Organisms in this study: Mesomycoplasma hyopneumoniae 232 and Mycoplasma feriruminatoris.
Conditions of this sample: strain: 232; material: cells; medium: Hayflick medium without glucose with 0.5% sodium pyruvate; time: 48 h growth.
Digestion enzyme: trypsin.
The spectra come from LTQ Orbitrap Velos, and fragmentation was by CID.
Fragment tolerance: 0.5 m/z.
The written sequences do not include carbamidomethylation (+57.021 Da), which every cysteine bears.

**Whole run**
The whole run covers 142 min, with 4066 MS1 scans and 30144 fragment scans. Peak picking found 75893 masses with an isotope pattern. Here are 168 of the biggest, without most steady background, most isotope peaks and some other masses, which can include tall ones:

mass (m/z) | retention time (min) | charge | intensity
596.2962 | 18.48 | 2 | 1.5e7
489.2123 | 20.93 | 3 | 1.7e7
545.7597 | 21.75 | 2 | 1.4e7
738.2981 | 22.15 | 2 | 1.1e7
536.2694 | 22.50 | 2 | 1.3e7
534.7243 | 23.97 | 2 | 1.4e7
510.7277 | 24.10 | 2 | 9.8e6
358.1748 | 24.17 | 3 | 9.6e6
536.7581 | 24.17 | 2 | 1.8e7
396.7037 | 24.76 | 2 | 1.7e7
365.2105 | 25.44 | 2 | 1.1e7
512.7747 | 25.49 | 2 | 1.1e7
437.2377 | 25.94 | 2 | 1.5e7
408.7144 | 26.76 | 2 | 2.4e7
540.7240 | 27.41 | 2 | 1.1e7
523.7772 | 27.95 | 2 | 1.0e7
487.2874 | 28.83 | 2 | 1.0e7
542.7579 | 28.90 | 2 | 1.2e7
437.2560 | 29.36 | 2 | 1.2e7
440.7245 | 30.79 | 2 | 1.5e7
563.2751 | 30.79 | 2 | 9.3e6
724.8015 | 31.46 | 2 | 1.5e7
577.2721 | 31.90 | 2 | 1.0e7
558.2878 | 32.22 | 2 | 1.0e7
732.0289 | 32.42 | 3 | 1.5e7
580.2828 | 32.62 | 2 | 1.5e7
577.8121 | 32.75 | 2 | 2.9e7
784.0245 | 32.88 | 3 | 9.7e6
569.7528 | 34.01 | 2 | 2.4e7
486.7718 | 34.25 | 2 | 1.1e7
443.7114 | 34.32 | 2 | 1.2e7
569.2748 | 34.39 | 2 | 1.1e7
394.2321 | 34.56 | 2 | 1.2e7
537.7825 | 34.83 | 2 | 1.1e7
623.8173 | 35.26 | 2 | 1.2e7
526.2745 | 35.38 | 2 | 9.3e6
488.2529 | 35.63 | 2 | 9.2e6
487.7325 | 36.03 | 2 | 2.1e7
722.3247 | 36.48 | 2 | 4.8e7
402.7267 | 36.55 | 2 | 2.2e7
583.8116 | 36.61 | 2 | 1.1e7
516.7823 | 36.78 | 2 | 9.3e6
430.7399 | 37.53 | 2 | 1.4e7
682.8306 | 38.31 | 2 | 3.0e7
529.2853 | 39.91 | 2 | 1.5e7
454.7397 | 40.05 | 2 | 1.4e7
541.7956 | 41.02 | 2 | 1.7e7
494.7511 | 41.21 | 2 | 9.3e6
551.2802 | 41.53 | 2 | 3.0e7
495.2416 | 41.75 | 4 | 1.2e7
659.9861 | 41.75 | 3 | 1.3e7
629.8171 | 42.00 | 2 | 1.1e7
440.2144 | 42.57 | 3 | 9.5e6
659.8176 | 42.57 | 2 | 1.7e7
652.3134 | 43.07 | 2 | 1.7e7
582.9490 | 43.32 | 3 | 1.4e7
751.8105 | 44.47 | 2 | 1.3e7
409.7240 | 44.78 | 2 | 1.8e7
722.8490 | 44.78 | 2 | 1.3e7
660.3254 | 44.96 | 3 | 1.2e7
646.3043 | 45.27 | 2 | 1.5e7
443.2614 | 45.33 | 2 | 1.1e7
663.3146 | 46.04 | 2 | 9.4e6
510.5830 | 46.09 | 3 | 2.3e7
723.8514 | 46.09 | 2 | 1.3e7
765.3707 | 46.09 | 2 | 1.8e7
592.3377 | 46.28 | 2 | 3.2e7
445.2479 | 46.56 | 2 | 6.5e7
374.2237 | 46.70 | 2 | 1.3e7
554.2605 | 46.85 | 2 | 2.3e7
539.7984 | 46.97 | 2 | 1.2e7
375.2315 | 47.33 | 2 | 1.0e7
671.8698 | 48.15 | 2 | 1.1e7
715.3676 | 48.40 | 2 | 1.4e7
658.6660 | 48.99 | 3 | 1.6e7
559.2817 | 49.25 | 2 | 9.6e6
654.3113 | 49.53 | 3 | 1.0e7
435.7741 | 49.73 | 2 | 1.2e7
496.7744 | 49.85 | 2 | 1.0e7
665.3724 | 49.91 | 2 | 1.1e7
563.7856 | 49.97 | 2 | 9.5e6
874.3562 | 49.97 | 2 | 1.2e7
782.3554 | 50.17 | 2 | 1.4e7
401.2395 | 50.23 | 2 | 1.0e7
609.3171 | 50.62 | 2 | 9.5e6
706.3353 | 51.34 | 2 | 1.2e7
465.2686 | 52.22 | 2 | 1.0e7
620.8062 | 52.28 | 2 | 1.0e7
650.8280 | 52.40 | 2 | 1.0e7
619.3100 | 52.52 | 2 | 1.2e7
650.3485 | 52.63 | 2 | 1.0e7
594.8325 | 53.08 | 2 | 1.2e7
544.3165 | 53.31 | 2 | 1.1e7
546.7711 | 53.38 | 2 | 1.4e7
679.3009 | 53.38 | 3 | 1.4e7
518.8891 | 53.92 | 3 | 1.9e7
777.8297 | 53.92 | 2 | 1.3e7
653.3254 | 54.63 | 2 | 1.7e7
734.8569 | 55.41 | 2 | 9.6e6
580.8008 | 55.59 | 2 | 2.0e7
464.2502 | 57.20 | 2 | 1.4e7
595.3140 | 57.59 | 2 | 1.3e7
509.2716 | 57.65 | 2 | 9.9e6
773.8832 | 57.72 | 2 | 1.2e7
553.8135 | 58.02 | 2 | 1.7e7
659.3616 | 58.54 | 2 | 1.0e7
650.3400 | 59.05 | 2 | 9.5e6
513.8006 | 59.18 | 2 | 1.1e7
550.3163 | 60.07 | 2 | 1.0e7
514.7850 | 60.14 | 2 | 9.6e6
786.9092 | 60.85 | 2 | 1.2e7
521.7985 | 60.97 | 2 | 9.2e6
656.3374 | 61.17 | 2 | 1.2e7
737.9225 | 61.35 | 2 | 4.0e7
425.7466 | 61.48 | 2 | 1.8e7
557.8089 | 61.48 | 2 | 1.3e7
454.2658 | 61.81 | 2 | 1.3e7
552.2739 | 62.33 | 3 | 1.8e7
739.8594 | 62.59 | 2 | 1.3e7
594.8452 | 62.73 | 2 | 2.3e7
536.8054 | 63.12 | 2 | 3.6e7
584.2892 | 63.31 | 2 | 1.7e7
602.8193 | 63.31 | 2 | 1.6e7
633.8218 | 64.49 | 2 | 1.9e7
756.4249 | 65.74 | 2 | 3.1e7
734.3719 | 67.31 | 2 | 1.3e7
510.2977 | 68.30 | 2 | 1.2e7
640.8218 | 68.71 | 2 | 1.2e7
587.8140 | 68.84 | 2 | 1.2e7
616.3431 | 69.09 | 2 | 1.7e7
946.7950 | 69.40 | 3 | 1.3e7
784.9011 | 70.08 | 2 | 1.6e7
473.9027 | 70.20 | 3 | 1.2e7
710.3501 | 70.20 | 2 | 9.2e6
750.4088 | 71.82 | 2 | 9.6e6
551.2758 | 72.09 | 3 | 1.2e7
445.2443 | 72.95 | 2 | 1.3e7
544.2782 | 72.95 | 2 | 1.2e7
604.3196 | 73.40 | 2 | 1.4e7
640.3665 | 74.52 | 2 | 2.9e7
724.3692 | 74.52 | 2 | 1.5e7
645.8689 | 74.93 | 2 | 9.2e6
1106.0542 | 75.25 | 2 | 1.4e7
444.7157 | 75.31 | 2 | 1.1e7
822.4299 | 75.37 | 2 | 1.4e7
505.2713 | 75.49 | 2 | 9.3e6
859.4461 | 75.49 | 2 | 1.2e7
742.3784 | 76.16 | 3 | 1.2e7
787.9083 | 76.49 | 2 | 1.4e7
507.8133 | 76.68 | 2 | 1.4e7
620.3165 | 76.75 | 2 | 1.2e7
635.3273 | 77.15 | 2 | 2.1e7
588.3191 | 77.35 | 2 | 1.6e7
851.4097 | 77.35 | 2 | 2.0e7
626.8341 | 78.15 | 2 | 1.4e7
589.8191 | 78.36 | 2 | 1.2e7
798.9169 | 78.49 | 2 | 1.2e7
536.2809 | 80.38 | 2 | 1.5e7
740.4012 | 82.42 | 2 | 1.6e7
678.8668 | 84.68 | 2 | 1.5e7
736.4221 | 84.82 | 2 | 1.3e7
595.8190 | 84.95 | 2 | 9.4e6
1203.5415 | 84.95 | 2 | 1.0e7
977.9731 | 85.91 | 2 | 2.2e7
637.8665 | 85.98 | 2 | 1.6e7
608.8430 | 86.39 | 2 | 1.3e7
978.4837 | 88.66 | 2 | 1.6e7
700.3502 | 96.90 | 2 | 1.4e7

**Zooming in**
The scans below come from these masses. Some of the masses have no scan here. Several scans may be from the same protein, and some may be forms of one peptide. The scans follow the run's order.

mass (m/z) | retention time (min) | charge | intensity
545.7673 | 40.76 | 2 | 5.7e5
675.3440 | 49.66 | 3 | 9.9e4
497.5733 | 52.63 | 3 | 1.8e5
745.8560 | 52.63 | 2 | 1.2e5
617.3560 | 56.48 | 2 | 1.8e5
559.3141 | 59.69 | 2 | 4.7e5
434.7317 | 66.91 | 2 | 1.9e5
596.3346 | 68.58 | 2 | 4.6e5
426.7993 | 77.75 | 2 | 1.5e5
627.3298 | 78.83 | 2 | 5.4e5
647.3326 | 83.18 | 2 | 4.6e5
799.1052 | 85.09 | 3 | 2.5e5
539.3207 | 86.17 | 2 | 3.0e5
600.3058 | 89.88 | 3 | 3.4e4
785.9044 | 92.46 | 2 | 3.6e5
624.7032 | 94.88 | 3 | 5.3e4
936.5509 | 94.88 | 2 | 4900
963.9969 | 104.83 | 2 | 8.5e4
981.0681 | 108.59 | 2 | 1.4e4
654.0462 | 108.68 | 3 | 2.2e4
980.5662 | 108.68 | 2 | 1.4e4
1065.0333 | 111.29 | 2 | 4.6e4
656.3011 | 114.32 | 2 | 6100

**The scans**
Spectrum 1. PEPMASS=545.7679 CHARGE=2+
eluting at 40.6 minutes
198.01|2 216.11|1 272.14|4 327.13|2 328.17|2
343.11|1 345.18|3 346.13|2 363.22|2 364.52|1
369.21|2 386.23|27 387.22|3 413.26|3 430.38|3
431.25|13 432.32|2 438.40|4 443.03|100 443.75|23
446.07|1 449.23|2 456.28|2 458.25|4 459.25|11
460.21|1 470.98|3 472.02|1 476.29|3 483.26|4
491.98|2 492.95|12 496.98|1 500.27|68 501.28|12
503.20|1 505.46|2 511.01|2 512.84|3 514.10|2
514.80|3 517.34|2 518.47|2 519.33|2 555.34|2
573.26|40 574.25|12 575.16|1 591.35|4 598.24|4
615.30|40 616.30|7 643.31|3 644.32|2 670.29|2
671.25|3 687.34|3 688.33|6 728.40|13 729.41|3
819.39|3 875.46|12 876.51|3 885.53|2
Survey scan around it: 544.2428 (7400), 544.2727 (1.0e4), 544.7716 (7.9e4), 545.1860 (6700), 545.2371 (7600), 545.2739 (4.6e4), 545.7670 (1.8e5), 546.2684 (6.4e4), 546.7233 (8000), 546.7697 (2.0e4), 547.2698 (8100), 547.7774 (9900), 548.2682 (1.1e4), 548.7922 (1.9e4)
Best match: QSFIDNPNR, probability 99%
From: Sugar ABC transporter ATP-binding protein (mglA, Q5ZZT3, Mesomycoplasma hyopneumoniae)
Matched peaks:
y3 386.23
y4 500.27
y5 615.30
y6 728.40
y7 875.46
b3 363.22
b4 476.29
b5 591.35
y2-NH3 272.14
y3-NH3 369.21
y4-NH3 483.26
y5-NH3 598.24
b2-H2O 198.01
b3-H2O 345.18
b4-H2O 458.25
b4-NH3 459.25
b5-H2O 573.26
b6-H2O 687.34
b6-NH3 688.33
y3 iso1 387.22
b4-NH3 iso1 460.21
y4 iso1 501.28
y5 iso1 616.30
y6 iso1 729.41
y7 iso1 876.51

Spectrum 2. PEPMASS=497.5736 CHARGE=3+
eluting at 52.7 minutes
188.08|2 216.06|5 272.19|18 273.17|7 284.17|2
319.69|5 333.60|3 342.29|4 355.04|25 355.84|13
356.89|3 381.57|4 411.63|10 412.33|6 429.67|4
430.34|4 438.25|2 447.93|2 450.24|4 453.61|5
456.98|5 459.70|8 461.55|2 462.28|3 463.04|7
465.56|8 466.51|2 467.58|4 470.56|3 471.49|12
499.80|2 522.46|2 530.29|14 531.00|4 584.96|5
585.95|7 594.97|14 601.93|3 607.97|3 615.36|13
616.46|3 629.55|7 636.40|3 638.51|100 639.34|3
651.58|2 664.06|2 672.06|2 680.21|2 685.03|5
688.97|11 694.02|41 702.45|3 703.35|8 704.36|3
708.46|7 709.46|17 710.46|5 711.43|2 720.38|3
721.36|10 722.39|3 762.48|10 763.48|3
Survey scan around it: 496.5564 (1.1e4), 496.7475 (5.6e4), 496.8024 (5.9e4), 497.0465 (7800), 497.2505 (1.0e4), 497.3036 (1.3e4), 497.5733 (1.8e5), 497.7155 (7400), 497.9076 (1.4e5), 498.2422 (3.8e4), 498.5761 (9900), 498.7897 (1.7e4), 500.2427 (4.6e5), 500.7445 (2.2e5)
Best match: NTSECHFGQLGLK, probability 99%
From: Sugar ABC transporter ATP-binding protein (mglA, Q5ZZT3, Mesomycoplasma hyopneumoniae)
Matched peaks:
y4 430.34
y6 615.36
y7 762.48
y9²⁺ 530.29
y10²⁺ 594.97
y11²⁺ 638.51
y12²⁺ 688.97
y12³⁺ 459.70
b2 216.06
a2 188.08
y7 iso1 763.48

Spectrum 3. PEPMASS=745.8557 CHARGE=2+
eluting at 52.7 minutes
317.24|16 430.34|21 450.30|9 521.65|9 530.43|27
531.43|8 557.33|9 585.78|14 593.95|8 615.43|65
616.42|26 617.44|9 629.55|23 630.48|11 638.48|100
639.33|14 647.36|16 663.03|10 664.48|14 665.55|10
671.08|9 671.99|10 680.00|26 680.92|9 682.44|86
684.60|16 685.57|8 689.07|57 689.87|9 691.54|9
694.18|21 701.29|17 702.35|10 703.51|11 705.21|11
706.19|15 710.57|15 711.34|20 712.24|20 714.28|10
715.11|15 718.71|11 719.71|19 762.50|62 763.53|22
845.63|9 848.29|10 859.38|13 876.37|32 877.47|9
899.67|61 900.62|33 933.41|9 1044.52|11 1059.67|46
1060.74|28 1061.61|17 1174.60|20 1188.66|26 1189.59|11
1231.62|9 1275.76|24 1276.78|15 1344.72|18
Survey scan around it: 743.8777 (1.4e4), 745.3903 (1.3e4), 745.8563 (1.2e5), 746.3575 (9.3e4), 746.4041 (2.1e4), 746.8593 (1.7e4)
The same neutral mass as scan 2, in a different charge state and at about the same time. Shared peaks include that scan's y4, y6, y7, y9²⁺, y11²⁺ and y12²⁺.
Best match: NTSECHFGQLGLK, probability 99%
From: Sugar ABC transporter ATP-binding protein (mglA, Q5ZZT3, Mesomycoplasma hyopneumoniae)
Matched peaks:
y3 317.24
y4 430.34
y6 615.43
y7 762.50
y8 899.67
y9 1059.67
y9²⁺ 530.43
y10 1188.66
y11 1275.76
y11²⁺ 638.48
y12²⁺ 689.07
b7 876.37
b8 933.41
b10 1174.60
b11 1231.62
b12 1344.72
b6-H2O 711.34
b6-NH3 712.24
b7-NH3 859.38
b9-NH3 1044.52
y6 iso1 616.42
y7 iso1 763.53
b7 iso1 877.47
y8 iso1 900.62
y9 iso1 1060.74
y10 iso1 1189.59
y11 iso1 1276.78

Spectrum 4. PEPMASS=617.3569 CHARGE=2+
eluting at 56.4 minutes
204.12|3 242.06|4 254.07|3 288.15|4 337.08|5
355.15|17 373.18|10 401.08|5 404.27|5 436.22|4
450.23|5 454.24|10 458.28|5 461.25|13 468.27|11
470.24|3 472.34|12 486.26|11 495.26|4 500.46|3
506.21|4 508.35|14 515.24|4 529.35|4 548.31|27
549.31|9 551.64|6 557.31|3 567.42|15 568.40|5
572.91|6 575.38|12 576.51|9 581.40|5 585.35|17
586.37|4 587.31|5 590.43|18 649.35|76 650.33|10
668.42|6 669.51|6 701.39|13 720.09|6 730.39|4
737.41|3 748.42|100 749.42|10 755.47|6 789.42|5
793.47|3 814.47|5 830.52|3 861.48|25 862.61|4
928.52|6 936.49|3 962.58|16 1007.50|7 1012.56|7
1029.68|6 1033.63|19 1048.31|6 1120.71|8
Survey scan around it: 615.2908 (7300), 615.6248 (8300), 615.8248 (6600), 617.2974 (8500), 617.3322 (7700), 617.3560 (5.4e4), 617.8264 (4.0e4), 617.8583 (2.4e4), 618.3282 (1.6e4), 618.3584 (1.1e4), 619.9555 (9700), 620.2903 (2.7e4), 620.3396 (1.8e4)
Best match: ISATLVTSGSIGK, probability 99%
From: glycine--tRNA ligase (glyS, Q601Z0, Mesomycoplasma hyopneumoniae)
Matched peaks:
y2 204.12
y4 404.27
y5 461.25
y6 548.31
y7 649.35
y8 748.42
y9 861.48
y10 962.58
y11 1033.63
y12 1120.71
b4 373.18
b5 486.26
b6 585.35
b9 830.52
y8-H2O 730.39
y11-H2O²⁺ 508.35
b3-H2O 254.07
b4-H2O 355.15
b5-H2O 468.27
b6-H2O 567.42
b7-H2O 668.42
b8-H2O 755.47
b11-H2O 1012.56
a5 458.28
a6 557.31
y6 iso1 549.31
b6-H2O iso1 568.40
b6 iso1 586.37
y7 iso1 650.33
y8 iso1 749.42
y9 iso1 862.61

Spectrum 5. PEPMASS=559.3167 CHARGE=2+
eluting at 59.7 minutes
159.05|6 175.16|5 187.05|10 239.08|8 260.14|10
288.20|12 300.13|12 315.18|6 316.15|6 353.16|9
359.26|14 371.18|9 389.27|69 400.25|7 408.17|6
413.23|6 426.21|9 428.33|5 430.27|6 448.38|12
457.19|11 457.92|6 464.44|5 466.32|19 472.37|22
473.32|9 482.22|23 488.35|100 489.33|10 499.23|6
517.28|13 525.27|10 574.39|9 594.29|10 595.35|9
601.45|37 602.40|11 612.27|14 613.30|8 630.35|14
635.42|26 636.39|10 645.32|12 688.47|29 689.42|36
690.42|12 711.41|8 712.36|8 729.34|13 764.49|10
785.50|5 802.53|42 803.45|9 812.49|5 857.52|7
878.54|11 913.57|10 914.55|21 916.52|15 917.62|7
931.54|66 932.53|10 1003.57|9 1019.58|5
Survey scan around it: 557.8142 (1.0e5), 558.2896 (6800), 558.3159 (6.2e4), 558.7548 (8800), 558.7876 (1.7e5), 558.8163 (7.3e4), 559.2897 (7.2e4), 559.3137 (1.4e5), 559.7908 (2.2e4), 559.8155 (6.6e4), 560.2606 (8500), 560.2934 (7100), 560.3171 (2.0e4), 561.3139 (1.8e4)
Best match: SVENSIVTLR, probability 99%
From: glycine--tRNA ligase (glyS, Q601Z0, Mesomycoplasma hyopneumoniae)
Matched peaks:
y1 175.16
y3 389.27
y4 488.35
y5 601.45
y6 688.47
y7 802.53
y8 931.54
y8²⁺ 466.32
b2 187.05
b3 316.15
b4 430.27
b5 517.28
b6 630.35
b7 729.34
y7-NH3 785.50
y8-H2O 913.57
y8-NH3 914.55
b4-NH3 413.23
b5-H2O 499.23
b6-H2O 612.27
b7-H2O 711.41
b8-H2O 812.49
a2 159.05
y2 or a3 288.20
y4 iso1 489.33
y5 iso1 602.40
y7 iso1 803.45
y8 iso1 932.53

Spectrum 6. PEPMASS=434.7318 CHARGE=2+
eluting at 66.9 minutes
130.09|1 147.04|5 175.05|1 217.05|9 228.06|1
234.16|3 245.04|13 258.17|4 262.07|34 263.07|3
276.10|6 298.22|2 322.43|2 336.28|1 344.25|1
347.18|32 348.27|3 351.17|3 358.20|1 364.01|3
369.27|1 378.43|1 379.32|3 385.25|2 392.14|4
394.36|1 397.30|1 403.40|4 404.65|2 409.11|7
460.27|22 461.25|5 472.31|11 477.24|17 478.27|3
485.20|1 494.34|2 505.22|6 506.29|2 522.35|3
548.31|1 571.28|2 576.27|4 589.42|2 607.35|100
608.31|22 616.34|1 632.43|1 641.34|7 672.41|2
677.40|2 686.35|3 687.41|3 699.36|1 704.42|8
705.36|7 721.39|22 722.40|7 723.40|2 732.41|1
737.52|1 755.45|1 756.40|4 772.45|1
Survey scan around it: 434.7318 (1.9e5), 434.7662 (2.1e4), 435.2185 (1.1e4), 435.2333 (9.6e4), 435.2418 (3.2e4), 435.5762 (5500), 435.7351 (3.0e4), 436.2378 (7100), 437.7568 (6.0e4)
Best match: FNFLAEK, probability 99%
From: glycine--tRNA ligase (glyS, Q601Z0, Mesomycoplasma hyopneumoniae)
Matched peaks:
y1 147.04
y2 276.10
y3 347.18
y4 460.27
y5 607.35
y6 721.39
b2 262.07
b3 409.11
b4 522.35
y2-H2O 258.17
b2-NH3 245.04
b3-NH3 392.14
b4-NH3 505.22
b5-NH3 576.27
a2 234.16
b6-H2O or y6-NH3 704.42
y4 iso1 461.25
b4-NH3 iso1 506.29
y5 iso1 608.31

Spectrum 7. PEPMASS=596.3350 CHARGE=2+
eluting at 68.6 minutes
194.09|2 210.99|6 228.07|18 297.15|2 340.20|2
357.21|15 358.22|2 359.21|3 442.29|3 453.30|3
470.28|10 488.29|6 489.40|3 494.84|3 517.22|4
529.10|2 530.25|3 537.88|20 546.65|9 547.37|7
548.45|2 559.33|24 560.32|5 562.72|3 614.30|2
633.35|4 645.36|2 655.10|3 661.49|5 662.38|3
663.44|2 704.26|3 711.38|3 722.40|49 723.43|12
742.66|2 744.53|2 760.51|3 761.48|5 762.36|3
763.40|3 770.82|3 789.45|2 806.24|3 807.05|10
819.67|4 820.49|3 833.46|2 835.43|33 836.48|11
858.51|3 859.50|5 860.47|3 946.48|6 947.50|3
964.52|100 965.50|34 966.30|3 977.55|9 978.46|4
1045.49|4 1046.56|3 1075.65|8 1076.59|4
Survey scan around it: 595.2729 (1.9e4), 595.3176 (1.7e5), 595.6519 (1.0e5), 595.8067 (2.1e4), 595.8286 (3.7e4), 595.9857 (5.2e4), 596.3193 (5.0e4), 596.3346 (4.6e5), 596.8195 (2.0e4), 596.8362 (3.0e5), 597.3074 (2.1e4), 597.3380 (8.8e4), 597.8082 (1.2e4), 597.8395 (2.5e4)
Best match: VQELYAEIVK, probability 99%
From: Sugar ABC transporter ATP-binding protein (mglA, Q5ZZT3, Mesomycoplasma hyopneumoniae)
Matched peaks:
y3 359.21
y4 488.29
y5 559.33
y6 722.40
y7 835.43
y8 964.52
y9²⁺ 546.65
b2 228.07
b3 357.21
b4 470.28
b5 633.35
b6 704.26
b7 833.46
b9 1045.49
y9-NH3 1075.65
y9-H2O²⁺ 537.88
b3-NH3 340.20
b4-NH3 453.30
a4 442.29
b3 iso1 358.22
y5 iso1 560.32
y6 iso1 723.43
y7 iso1 836.48
y8 iso1 965.50
b9 iso1 1046.56
y9-NH3 iso1 1076.59

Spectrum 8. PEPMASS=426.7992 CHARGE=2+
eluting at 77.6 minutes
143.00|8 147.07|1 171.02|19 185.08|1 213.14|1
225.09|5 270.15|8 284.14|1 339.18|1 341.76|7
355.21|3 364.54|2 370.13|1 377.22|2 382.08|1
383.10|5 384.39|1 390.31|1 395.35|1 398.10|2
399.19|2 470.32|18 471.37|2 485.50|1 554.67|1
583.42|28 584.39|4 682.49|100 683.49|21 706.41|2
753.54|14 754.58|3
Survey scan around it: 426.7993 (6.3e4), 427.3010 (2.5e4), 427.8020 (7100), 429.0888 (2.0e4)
Best match: VAVLPLLK, probability 99%
From: glycine--tRNA ligase (glyS, Q601Z0, Mesomycoplasma hyopneumoniae)
Matched peaks:
y1 147.07
y4 470.32
y5 583.42
y6 682.49
y6²⁺ 341.76
y7 753.54
y7²⁺ 377.22
b2 171.02
b3 270.15
b4 383.10
a2 143.00
y4 iso1 471.37
y5 iso1 584.39
y6 iso1 683.49
y7 iso1 754.58

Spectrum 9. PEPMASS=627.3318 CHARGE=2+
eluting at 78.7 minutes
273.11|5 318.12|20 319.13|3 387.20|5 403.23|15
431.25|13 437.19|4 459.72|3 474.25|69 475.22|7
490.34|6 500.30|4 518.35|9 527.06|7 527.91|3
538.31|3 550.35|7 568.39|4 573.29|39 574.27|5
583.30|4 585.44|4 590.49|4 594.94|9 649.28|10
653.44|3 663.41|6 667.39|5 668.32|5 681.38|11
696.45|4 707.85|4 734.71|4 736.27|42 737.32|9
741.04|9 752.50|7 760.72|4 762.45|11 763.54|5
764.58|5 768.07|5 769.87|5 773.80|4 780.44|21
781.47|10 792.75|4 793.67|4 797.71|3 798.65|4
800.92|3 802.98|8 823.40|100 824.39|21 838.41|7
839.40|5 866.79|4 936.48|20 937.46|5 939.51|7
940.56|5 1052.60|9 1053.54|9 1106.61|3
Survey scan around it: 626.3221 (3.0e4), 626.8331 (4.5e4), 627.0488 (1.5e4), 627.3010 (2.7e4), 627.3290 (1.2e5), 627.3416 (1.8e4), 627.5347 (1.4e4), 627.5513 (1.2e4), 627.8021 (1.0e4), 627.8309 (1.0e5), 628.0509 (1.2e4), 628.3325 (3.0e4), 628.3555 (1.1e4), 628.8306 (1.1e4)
Best match: FGLISYVPSDR, probability 99%
From: Sugar ABC transporter ATP-binding protein (mglA, Q5ZZT3, Mesomycoplasma hyopneumoniae)
Matched peaks:
y4 474.25
y5 573.29
y6 736.27
y7 823.40
y8 936.48
y10 1106.61
b3 318.12
b4 431.25
b5 518.35
b6 681.38
b7 780.44
y2-NH3 273.11
b5-H2O 500.30
b6-H2O 663.41
b7-H2O 762.45
a4 403.23
a5 490.34
y4 iso1 475.22
y5 iso1 574.27
y6 iso1 737.32
b7-H2O iso1 763.54
b7 iso1 781.47
y7 iso1 824.39
y8 iso1 937.46

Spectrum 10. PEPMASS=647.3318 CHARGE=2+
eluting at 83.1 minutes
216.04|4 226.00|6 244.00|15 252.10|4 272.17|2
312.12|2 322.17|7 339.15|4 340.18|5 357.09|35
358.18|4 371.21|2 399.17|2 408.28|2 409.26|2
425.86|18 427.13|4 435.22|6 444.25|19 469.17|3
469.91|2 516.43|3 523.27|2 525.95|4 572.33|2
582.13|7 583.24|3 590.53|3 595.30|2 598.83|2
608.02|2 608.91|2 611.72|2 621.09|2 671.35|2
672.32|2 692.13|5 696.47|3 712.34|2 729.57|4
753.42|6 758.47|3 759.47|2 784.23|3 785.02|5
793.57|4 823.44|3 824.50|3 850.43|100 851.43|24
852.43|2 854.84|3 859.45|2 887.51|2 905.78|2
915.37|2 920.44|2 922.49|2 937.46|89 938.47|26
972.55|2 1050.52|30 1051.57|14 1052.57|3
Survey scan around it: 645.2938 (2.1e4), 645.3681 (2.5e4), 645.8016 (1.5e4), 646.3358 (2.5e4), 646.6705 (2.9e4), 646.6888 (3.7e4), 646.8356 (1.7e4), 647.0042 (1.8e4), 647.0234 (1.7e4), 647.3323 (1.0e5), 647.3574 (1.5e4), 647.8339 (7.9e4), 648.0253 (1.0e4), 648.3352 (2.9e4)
Best match: NEISPGNFIFR, probability 99%
From: glycine--tRNA ligase (glyS, Q601Z0, Mesomycoplasma hyopneumoniae)
Matched peaks:
y2 322.17
y3 435.22
y5 696.47
y6 753.42
y7 850.43
y7²⁺ 425.86
y8 937.46
y8²⁺ 469.17
y9 1050.52
y9²⁺ 525.95
b2 244.00
b3 357.09
b4 444.25
b7 712.34
y8-NH3 920.44
b2-H2O 226.00
b3-H2O 339.15
b3-NH3 340.18
b4-NH3 427.13
a2 216.04
b3 iso1 358.18
y7 iso1 851.43
y8 iso1 938.47
y9 iso1 1051.57

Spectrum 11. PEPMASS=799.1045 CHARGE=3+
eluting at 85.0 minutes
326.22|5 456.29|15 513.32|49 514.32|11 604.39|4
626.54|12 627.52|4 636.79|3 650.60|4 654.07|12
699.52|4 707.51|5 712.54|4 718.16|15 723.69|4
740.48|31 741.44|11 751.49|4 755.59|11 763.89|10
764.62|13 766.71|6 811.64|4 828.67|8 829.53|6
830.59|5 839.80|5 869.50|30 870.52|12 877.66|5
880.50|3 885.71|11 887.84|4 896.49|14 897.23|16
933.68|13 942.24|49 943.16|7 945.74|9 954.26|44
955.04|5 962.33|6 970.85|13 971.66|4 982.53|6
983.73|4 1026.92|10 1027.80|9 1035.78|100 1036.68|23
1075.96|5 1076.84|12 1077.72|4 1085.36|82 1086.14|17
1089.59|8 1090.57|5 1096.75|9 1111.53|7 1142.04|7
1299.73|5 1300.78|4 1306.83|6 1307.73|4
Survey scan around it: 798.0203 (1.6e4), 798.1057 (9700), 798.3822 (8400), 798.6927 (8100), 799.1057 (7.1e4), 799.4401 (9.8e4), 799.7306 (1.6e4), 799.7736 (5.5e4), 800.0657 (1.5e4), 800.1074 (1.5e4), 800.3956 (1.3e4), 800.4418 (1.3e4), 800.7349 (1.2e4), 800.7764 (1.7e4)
Best match: ILVYDNENKPINLENLGPLAR, probability 99%
From: Sugar ABC transporter ATP-binding protein (mglA, Q5ZZT3, Mesomycoplasma hyopneumoniae)
Matched peaks:
y4 456.29
y5 513.32
y6 626.54
y7 740.48
y8 869.50
y9 982.53
y10 1096.75
y12 1306.83
y12²⁺ 654.07
y13²⁺ 718.16
y16²⁺ 896.49
y17²⁺ 954.26
y18²⁺ 1035.78
y19²⁺ 1085.36
b3 326.22
b5 604.39
b9 1089.59
b11 1299.73
b11²⁺ 650.60
b12²⁺ 707.51
b13²⁺ 763.89
b14²⁺ 828.67
b15²⁺ 885.71
b16²⁺ 942.24
b17²⁺ 970.85
y5 iso1 514.32
y6 iso1 627.52
y7 iso1 741.44
y8 iso1 870.52
y9 iso1 983.73
b9 iso1 1090.57
b11 iso1 1300.78
y12 iso1 1307.73

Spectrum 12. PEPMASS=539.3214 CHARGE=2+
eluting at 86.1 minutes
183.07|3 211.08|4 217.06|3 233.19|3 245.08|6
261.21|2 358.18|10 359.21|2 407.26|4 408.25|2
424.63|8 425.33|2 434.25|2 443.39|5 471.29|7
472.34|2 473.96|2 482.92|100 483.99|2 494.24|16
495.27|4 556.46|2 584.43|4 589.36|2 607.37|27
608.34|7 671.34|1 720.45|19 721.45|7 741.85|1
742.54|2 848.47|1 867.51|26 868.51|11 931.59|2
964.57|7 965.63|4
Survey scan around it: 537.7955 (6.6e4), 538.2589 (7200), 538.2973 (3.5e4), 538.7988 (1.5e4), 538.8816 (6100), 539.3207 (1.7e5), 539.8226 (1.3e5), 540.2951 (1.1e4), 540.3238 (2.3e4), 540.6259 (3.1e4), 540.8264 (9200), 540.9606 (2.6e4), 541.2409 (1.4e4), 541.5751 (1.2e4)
Best match: LPFILSPYK, probability 99%
From: glycine--tRNA ligase (glyS, Q601Z0, Mesomycoplasma hyopneumoniae)
Matched peaks:
y3 407.26
y4 494.24
y5 607.37
y6 720.45
y7 867.51
y7²⁺ 434.25
y8 964.57
y8²⁺ 482.92
b2 211.08
b3 358.18
b4 471.29
b5 584.43
b8 931.59
y5-H2O 589.36
y7-H2O²⁺ 425.33
a2 183.07
a4 443.39
a5 556.46
b3 iso1 359.21
y3 iso1 408.25
b4 iso1 472.34
y4 iso1 495.27
y5 iso1 608.34
y6 iso1 721.45
y7 iso1 868.51
y8 iso1 965.63

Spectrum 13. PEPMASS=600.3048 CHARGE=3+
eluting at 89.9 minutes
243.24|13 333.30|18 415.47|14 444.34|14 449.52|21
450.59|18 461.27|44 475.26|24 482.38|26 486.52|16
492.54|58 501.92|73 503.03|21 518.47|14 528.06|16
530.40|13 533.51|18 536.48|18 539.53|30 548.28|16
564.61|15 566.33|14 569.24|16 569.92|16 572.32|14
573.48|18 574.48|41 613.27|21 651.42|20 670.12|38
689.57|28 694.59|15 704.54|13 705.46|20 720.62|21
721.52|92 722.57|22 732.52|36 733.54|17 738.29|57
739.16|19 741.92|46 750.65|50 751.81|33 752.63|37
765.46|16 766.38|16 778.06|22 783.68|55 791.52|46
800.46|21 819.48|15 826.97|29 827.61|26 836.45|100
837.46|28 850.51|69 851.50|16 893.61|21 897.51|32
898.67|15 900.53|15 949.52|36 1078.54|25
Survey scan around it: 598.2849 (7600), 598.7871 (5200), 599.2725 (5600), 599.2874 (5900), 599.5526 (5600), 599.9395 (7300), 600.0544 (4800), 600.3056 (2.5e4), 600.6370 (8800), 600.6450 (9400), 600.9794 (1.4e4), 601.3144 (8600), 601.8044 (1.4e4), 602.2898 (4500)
Best match: MINQDYAIEFIQVSK, probability 99%
From: Sugar ABC transporter ATP-binding protein (mglA, Q5ZZT3, Mesomycoplasma hyopneumoniae)
Matched peaks:
y3 333.30
y4 461.27
y5 574.48
y6 721.52
y7 850.51
y8²⁺ 482.38
y13²⁺ 778.06
b6 765.46
b7 836.45
b8 949.52
b8²⁺ 475.26
b9 1078.54
b10²⁺ 613.27
b11²⁺ 670.12
b13²⁺ 783.68
b14²⁺ 826.97
y4-NH3 444.34
y6 iso1 722.57
b7 iso1 837.46
y7 iso1 851.50

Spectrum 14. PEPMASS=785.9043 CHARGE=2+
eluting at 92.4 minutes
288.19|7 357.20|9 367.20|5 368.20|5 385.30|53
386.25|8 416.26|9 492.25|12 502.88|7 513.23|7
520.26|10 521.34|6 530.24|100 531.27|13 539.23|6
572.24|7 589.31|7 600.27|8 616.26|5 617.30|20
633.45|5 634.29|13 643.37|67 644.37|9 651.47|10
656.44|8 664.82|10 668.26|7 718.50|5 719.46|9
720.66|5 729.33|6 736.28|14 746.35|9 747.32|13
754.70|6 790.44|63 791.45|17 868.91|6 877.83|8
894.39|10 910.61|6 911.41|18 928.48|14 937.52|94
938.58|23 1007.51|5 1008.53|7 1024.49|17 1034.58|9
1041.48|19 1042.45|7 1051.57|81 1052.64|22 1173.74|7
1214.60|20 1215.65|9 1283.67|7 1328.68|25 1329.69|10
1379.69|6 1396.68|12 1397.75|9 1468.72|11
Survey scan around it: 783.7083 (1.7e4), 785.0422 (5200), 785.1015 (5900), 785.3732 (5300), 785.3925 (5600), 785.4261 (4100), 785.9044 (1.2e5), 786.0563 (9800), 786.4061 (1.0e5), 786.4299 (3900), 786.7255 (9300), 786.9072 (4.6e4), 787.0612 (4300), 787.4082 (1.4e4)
Best match: IENYNFFINQLR, probability 99%
From: glycine--tRNA ligase (glyS, Q601Z0, Mesomycoplasma hyopneumoniae)
Matched peaks:
y2 288.19
y3 416.26
y4 530.24
y5 643.37
y6 790.44
y7 937.52
y8 1051.57
y9 1214.60
y10 1328.68
y10²⁺ 664.82
y11²⁺ 729.33
b3 357.20
b4 520.26
b5 634.29
b7 928.48
b8 1041.48
b10 1283.67
b11 1396.68
y4-NH3 513.23
y8-NH3 1034.58
b5-H2O 616.26
b5-NH3 617.30
b7-NH3 911.41
b8-NH3 1024.49
b11-NH3 1379.69
a4 492.25
y4 iso1 531.27
y5 iso1 644.37
y6 iso1 791.45
y7 iso1 938.58
b8 iso1 1042.45
y8 iso1 1052.64
y9 iso1 1215.65
y10 iso1 1329.69
b11 iso1 1397.75

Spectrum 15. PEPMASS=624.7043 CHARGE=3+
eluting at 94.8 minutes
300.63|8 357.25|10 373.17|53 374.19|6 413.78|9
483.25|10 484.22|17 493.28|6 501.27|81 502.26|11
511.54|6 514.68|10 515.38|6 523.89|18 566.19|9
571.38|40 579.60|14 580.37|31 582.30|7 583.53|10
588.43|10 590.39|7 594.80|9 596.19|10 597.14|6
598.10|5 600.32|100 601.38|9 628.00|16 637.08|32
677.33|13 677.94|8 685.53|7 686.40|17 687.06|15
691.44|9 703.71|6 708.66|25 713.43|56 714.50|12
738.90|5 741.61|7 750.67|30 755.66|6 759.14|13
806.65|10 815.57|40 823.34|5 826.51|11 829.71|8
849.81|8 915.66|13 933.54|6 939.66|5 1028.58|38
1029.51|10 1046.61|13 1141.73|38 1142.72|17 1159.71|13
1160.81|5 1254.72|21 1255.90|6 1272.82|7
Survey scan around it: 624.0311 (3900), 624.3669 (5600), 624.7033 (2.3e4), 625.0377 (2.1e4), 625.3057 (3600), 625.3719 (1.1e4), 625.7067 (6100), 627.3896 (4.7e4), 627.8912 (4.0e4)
Best match: EILTPHEILLIVQPTR, probability 99%
From: Sugar ABC transporter ATP-binding protein (mglA, Q5ZZT3, Mesomycoplasma hyopneumoniae)
Matched peaks:
y3 373.17
y4 501.27
y5 600.32
y5²⁺ 300.63
y6 713.43
y6²⁺ 357.25
y7 826.51
y7²⁺ 413.78
y8 939.66
y12²⁺ 708.66
y13²⁺ 759.14
y14²⁺ 815.57
b6 691.44
b8 933.54
b9 1046.61
b9²⁺ 523.89
b10 1159.71
b10²⁺ 580.37
b11 1272.82
b11²⁺ 637.08
b12²⁺ 686.40
b13²⁺ 750.67
b15²⁺ 849.81
y4-H2O 483.25
y4-NH3 484.22
y14-H2O²⁺ 806.65
b9-H2O 1028.58
b10-H2O²⁺ 571.38
b11-H2O 1254.72
b11-H2O²⁺ 628.00
b12-H2O²⁺ 677.33
b13-H2O²⁺ 741.61
y3 iso1 374.19
y4 iso1 502.26
y5 iso1 601.38
y6 iso1 714.50
b9-H2O iso1 1029.51
b10 iso1 1160.81
b11-H2O iso1 1255.90

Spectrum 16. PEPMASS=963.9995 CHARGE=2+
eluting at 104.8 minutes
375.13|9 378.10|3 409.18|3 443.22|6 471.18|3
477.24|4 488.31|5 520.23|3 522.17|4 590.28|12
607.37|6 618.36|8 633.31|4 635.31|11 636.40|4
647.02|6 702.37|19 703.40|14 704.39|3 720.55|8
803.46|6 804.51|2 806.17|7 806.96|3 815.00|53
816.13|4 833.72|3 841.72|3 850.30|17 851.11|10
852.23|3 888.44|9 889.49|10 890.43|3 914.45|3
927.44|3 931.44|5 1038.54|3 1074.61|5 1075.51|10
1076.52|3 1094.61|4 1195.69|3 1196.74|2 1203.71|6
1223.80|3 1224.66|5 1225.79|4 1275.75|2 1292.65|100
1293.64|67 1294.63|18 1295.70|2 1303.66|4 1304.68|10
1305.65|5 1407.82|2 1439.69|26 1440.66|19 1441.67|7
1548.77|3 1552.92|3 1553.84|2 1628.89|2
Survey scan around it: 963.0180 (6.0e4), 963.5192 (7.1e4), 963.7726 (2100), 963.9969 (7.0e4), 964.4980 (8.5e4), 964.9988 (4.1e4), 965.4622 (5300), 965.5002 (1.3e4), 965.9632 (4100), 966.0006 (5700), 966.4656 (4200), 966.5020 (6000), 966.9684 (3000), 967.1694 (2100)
Best match: FNLLFPTYQGIIEDEK, probability 99%
From: glycine--tRNA ligase (glyS, Q601Z0, Mesomycoplasma hyopneumoniae)
Matched peaks:
y4 520.23
y5 633.31
y7 803.46
y8 931.44
y9 1094.61
y10 1195.69
y11 1292.65
y12 1439.69
y12²⁺ 720.55
b3 375.13
b4 488.31
b5 635.31
b12 1407.82
y8-NH3 914.45
b4-NH3 471.18
b5-NH3 618.36
a5 607.37
b5 iso1 636.40
y7 iso1 804.51
y10 iso1 1196.74
y11 iso1 1293.64
y12 iso1 1440.66

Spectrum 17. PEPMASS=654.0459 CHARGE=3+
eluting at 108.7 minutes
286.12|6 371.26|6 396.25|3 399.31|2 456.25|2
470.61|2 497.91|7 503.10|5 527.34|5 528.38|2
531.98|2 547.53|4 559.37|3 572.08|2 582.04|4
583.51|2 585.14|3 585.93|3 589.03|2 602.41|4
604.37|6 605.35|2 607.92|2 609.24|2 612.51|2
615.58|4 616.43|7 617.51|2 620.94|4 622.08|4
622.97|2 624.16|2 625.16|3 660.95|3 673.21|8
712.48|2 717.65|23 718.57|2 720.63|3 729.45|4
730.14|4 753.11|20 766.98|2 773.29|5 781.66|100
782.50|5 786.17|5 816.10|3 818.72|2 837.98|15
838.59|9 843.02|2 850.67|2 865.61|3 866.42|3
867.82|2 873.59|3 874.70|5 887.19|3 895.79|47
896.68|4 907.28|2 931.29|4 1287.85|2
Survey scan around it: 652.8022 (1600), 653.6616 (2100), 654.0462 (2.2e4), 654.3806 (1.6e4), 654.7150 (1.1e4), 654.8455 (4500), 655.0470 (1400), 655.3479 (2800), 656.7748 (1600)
Best match: GLDIGAINLVHQIILDQK, probability 99%
From: Sugar ABC transporter ATP-binding protein (mglA, Q5ZZT3, Mesomycoplasma hyopneumoniae)
Matched peaks:
y9²⁺ 547.53
y11²⁺ 660.95
y12²⁺ 717.65
y13²⁺ 753.11
y14²⁺ 781.66
y15²⁺ 837.98
y16²⁺ 895.79
b3 286.12
b4 399.31
b5 456.25
b6 527.34
b15²⁺ 786.17
b6 iso1 528.38

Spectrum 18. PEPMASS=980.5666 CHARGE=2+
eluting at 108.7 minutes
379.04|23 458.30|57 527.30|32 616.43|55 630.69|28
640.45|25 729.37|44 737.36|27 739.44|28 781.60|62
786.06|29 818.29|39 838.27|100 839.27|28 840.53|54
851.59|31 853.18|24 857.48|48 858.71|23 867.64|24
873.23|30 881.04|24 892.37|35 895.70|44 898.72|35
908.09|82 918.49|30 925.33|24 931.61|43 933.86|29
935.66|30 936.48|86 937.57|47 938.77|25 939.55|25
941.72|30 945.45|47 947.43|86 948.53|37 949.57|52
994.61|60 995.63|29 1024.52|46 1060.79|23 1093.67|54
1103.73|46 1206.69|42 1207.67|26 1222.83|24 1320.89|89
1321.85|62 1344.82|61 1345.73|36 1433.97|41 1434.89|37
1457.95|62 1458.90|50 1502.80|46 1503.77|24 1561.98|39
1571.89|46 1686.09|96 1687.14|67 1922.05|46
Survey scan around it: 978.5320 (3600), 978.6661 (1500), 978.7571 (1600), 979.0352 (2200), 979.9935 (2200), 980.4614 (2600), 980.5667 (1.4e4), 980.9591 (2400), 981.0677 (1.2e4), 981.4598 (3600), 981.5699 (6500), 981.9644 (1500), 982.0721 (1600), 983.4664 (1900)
Same neutral mass as scan 17, at another charge and at about the same time. The peaks in common include scan 17's b6, b15²⁺, y14²⁺, y15²⁺ and y16²⁺.
Best match: GLDIGAINLVHQIILDQK, probability 99%
From: Sugar ABC transporter ATP-binding protein (mglA, Q5ZZT3, Mesomycoplasma hyopneumoniae)
Matched peaks:
y5 616.43
y6 729.37
y7 857.48
y8 994.61
y9 1093.67
y10 1206.69
y11 1320.89
y12 1433.97
y14 1561.98
y14²⁺ 781.60
y15²⁺ 838.27
y16²⁺ 895.70
b6 527.30
b7 640.45
b9 867.64
b11 1103.73
b13 1344.82
b14 1457.95
b15²⁺ 786.06
b16 1686.09
b8-NH3 737.36
y8 iso1 995.63
y10 iso1 1207.67
y11 iso1 1321.85
b13 iso1 1345.73
y12 iso1 1434.89
b14 iso1 1458.90
b16 iso1 1687.14

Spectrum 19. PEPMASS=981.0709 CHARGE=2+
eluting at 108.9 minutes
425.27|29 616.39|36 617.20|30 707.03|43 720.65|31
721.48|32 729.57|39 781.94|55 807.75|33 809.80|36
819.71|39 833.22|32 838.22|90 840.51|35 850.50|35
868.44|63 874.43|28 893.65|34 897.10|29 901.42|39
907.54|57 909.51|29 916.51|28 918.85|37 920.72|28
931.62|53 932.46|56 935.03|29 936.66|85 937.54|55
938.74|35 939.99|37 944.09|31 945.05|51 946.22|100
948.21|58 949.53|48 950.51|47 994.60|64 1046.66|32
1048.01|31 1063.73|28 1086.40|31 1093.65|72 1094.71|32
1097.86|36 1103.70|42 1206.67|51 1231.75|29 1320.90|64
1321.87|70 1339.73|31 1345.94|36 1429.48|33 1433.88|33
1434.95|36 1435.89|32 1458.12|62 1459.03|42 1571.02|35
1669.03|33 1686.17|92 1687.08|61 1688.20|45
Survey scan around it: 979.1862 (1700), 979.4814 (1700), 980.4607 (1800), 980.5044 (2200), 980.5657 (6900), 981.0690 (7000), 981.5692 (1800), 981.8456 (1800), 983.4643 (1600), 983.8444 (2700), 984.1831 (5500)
Best match: GLDIGAINLVHQIILDQK as its M+1 isotope, probability 98%
From: Sugar ABC transporter ATP-binding protein (mglA, Q5ZZT3, Mesomycoplasma hyopneumoniae)
Matched peaks:
y5 616.39
y6 729.57
y8 994.60
y9 1093.65
y10 1206.67
y11 1320.90
y12 1433.88
y15²⁺ 838.22
b11 1103.70
b12 1231.75
b14 1458.12
b15 1571.02
b16 1686.17
y9 iso1 1094.71
y12 iso1 1434.95
b14 iso1 1459.03
b16 iso1 1687.08

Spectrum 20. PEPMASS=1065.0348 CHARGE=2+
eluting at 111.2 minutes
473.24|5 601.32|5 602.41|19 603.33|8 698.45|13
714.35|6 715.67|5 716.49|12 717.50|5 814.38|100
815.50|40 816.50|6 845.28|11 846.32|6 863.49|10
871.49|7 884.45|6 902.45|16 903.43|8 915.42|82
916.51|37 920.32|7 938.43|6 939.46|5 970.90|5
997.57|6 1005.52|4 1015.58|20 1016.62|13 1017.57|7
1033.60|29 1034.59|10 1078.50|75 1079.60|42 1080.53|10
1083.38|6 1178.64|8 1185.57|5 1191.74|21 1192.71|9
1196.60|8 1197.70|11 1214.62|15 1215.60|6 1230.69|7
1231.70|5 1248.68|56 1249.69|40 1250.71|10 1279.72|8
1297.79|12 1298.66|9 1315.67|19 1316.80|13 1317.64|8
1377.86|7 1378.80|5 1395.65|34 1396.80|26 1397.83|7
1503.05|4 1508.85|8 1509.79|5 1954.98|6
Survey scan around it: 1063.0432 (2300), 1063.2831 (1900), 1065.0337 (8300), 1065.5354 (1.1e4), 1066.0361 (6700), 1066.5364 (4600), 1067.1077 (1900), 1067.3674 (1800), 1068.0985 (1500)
Best match: STLMSTLFGIYTPDEGQIR, probability 99%
From: Sugar ABC transporter ATP-binding protein (mglA, Q5ZZT3, Mesomycoplasma hyopneumoniae)
Matched peaks:
y4 473.24
y5 602.41
y7 814.38
y8 915.42
y9 1078.50
y10 1191.74
y11 1248.68
y12 1395.65
y12²⁺ 698.45
y13 1508.85
y17²⁺ 970.90
b9 938.43
b11 1214.62
b12 1315.67
b18 1954.98
y11-H2O 1230.69
b7-H2O 716.49
b8-H2O 863.49
b9-H2O 920.32
b10-H2O 1033.60
b11-H2O 1196.60
b12-H2O 1297.79
y7 iso1 815.50
y8 iso1 916.51
b9 iso1 939.46
b10-H2O iso1 1034.59
y9 iso1 1079.60
y10 iso1 1192.71
b11 iso1 1215.60
y11 iso1 1249.69
b12-H2O iso1 1298.66
b12 iso1 1316.80
y12 iso1 1396.80

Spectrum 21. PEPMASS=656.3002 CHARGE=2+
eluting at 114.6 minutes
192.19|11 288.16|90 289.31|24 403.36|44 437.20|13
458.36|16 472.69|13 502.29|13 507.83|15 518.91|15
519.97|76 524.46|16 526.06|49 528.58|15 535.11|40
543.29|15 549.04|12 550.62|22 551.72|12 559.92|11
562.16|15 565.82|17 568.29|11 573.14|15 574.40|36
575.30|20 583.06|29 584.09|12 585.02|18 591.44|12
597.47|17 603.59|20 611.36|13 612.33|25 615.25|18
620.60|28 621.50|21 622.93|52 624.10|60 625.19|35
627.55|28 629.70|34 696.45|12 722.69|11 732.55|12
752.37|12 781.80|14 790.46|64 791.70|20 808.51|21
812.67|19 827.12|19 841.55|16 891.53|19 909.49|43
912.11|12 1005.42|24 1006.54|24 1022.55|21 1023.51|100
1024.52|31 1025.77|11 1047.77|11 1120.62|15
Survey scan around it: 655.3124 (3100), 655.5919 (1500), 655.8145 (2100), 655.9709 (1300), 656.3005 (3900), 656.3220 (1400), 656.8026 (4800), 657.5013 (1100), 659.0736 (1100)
Best match: unidentified

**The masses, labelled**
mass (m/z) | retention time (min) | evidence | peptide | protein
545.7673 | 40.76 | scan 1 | QSFIDNPNR | mglA
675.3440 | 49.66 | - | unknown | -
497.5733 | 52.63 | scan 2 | NTSECHFGQLGLK | mglA
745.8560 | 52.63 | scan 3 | NTSECHFGQLGLK | mglA
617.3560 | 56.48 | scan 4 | ISATLVTSGSIGK | glyS
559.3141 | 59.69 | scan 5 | SVENSIVTLR | glyS
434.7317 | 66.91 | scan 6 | FNFLAEK | glyS
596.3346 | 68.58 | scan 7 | VQELYAEIVK | mglA
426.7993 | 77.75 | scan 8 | VAVLPLLK | glyS
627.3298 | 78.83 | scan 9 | FGLISYVPSDR | mglA
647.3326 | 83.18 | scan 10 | NEISPGNFIFR | glyS
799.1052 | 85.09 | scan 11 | ILVYDNENKPINLENLGPLAR | mglA
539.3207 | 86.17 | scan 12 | LPFILSPYK | glyS
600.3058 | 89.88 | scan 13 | MINQDYAIEFIQVSK | mglA
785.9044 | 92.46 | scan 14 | IENYNFFINQLR | glyS
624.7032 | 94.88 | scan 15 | EILTPHEILLIVQPTR | mglA
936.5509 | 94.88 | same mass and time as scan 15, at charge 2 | EILTPHEILLIVQPTR | mglA
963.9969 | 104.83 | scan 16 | FNLLFPTYQGIIEDEK | glyS
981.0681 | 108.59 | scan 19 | GLDIGAINLVHQIILDQK as its M+1 isotope | mglA
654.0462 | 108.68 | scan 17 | GLDIGAINLVHQIILDQK | mglA
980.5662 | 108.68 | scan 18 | GLDIGAINLVHQIILDQK | mglA
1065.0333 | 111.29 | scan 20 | STLMSTLFGIYTPDEGQIR | mglA
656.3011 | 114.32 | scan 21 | unknown | -

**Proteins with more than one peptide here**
- Scans 1, 2, 3, 7, 9, 11, 13, 15, 17, 18, 19 and 20: 9 peptides of Sugar ABC transporter ATP-binding protein (mglA, Q5ZZT3, Mesomycoplasma hyopneumoniae). These scans cover residues 1-15, 47-65, 70-78, 250-262, 314-345, 381-390 and 420-453 of its 504 residues.
- Scans 4, 5, 6, 8, 10, 12, 14 and 16: 8 peptides of glycine--tRNA ligase (glyS, Q601Z0, Mesomycoplasma hyopneumoniae). These scans cover residues 4-15, 145-160, 201-211, 354-370, 372-378, 388-400 and 420-429 of its 455 residues.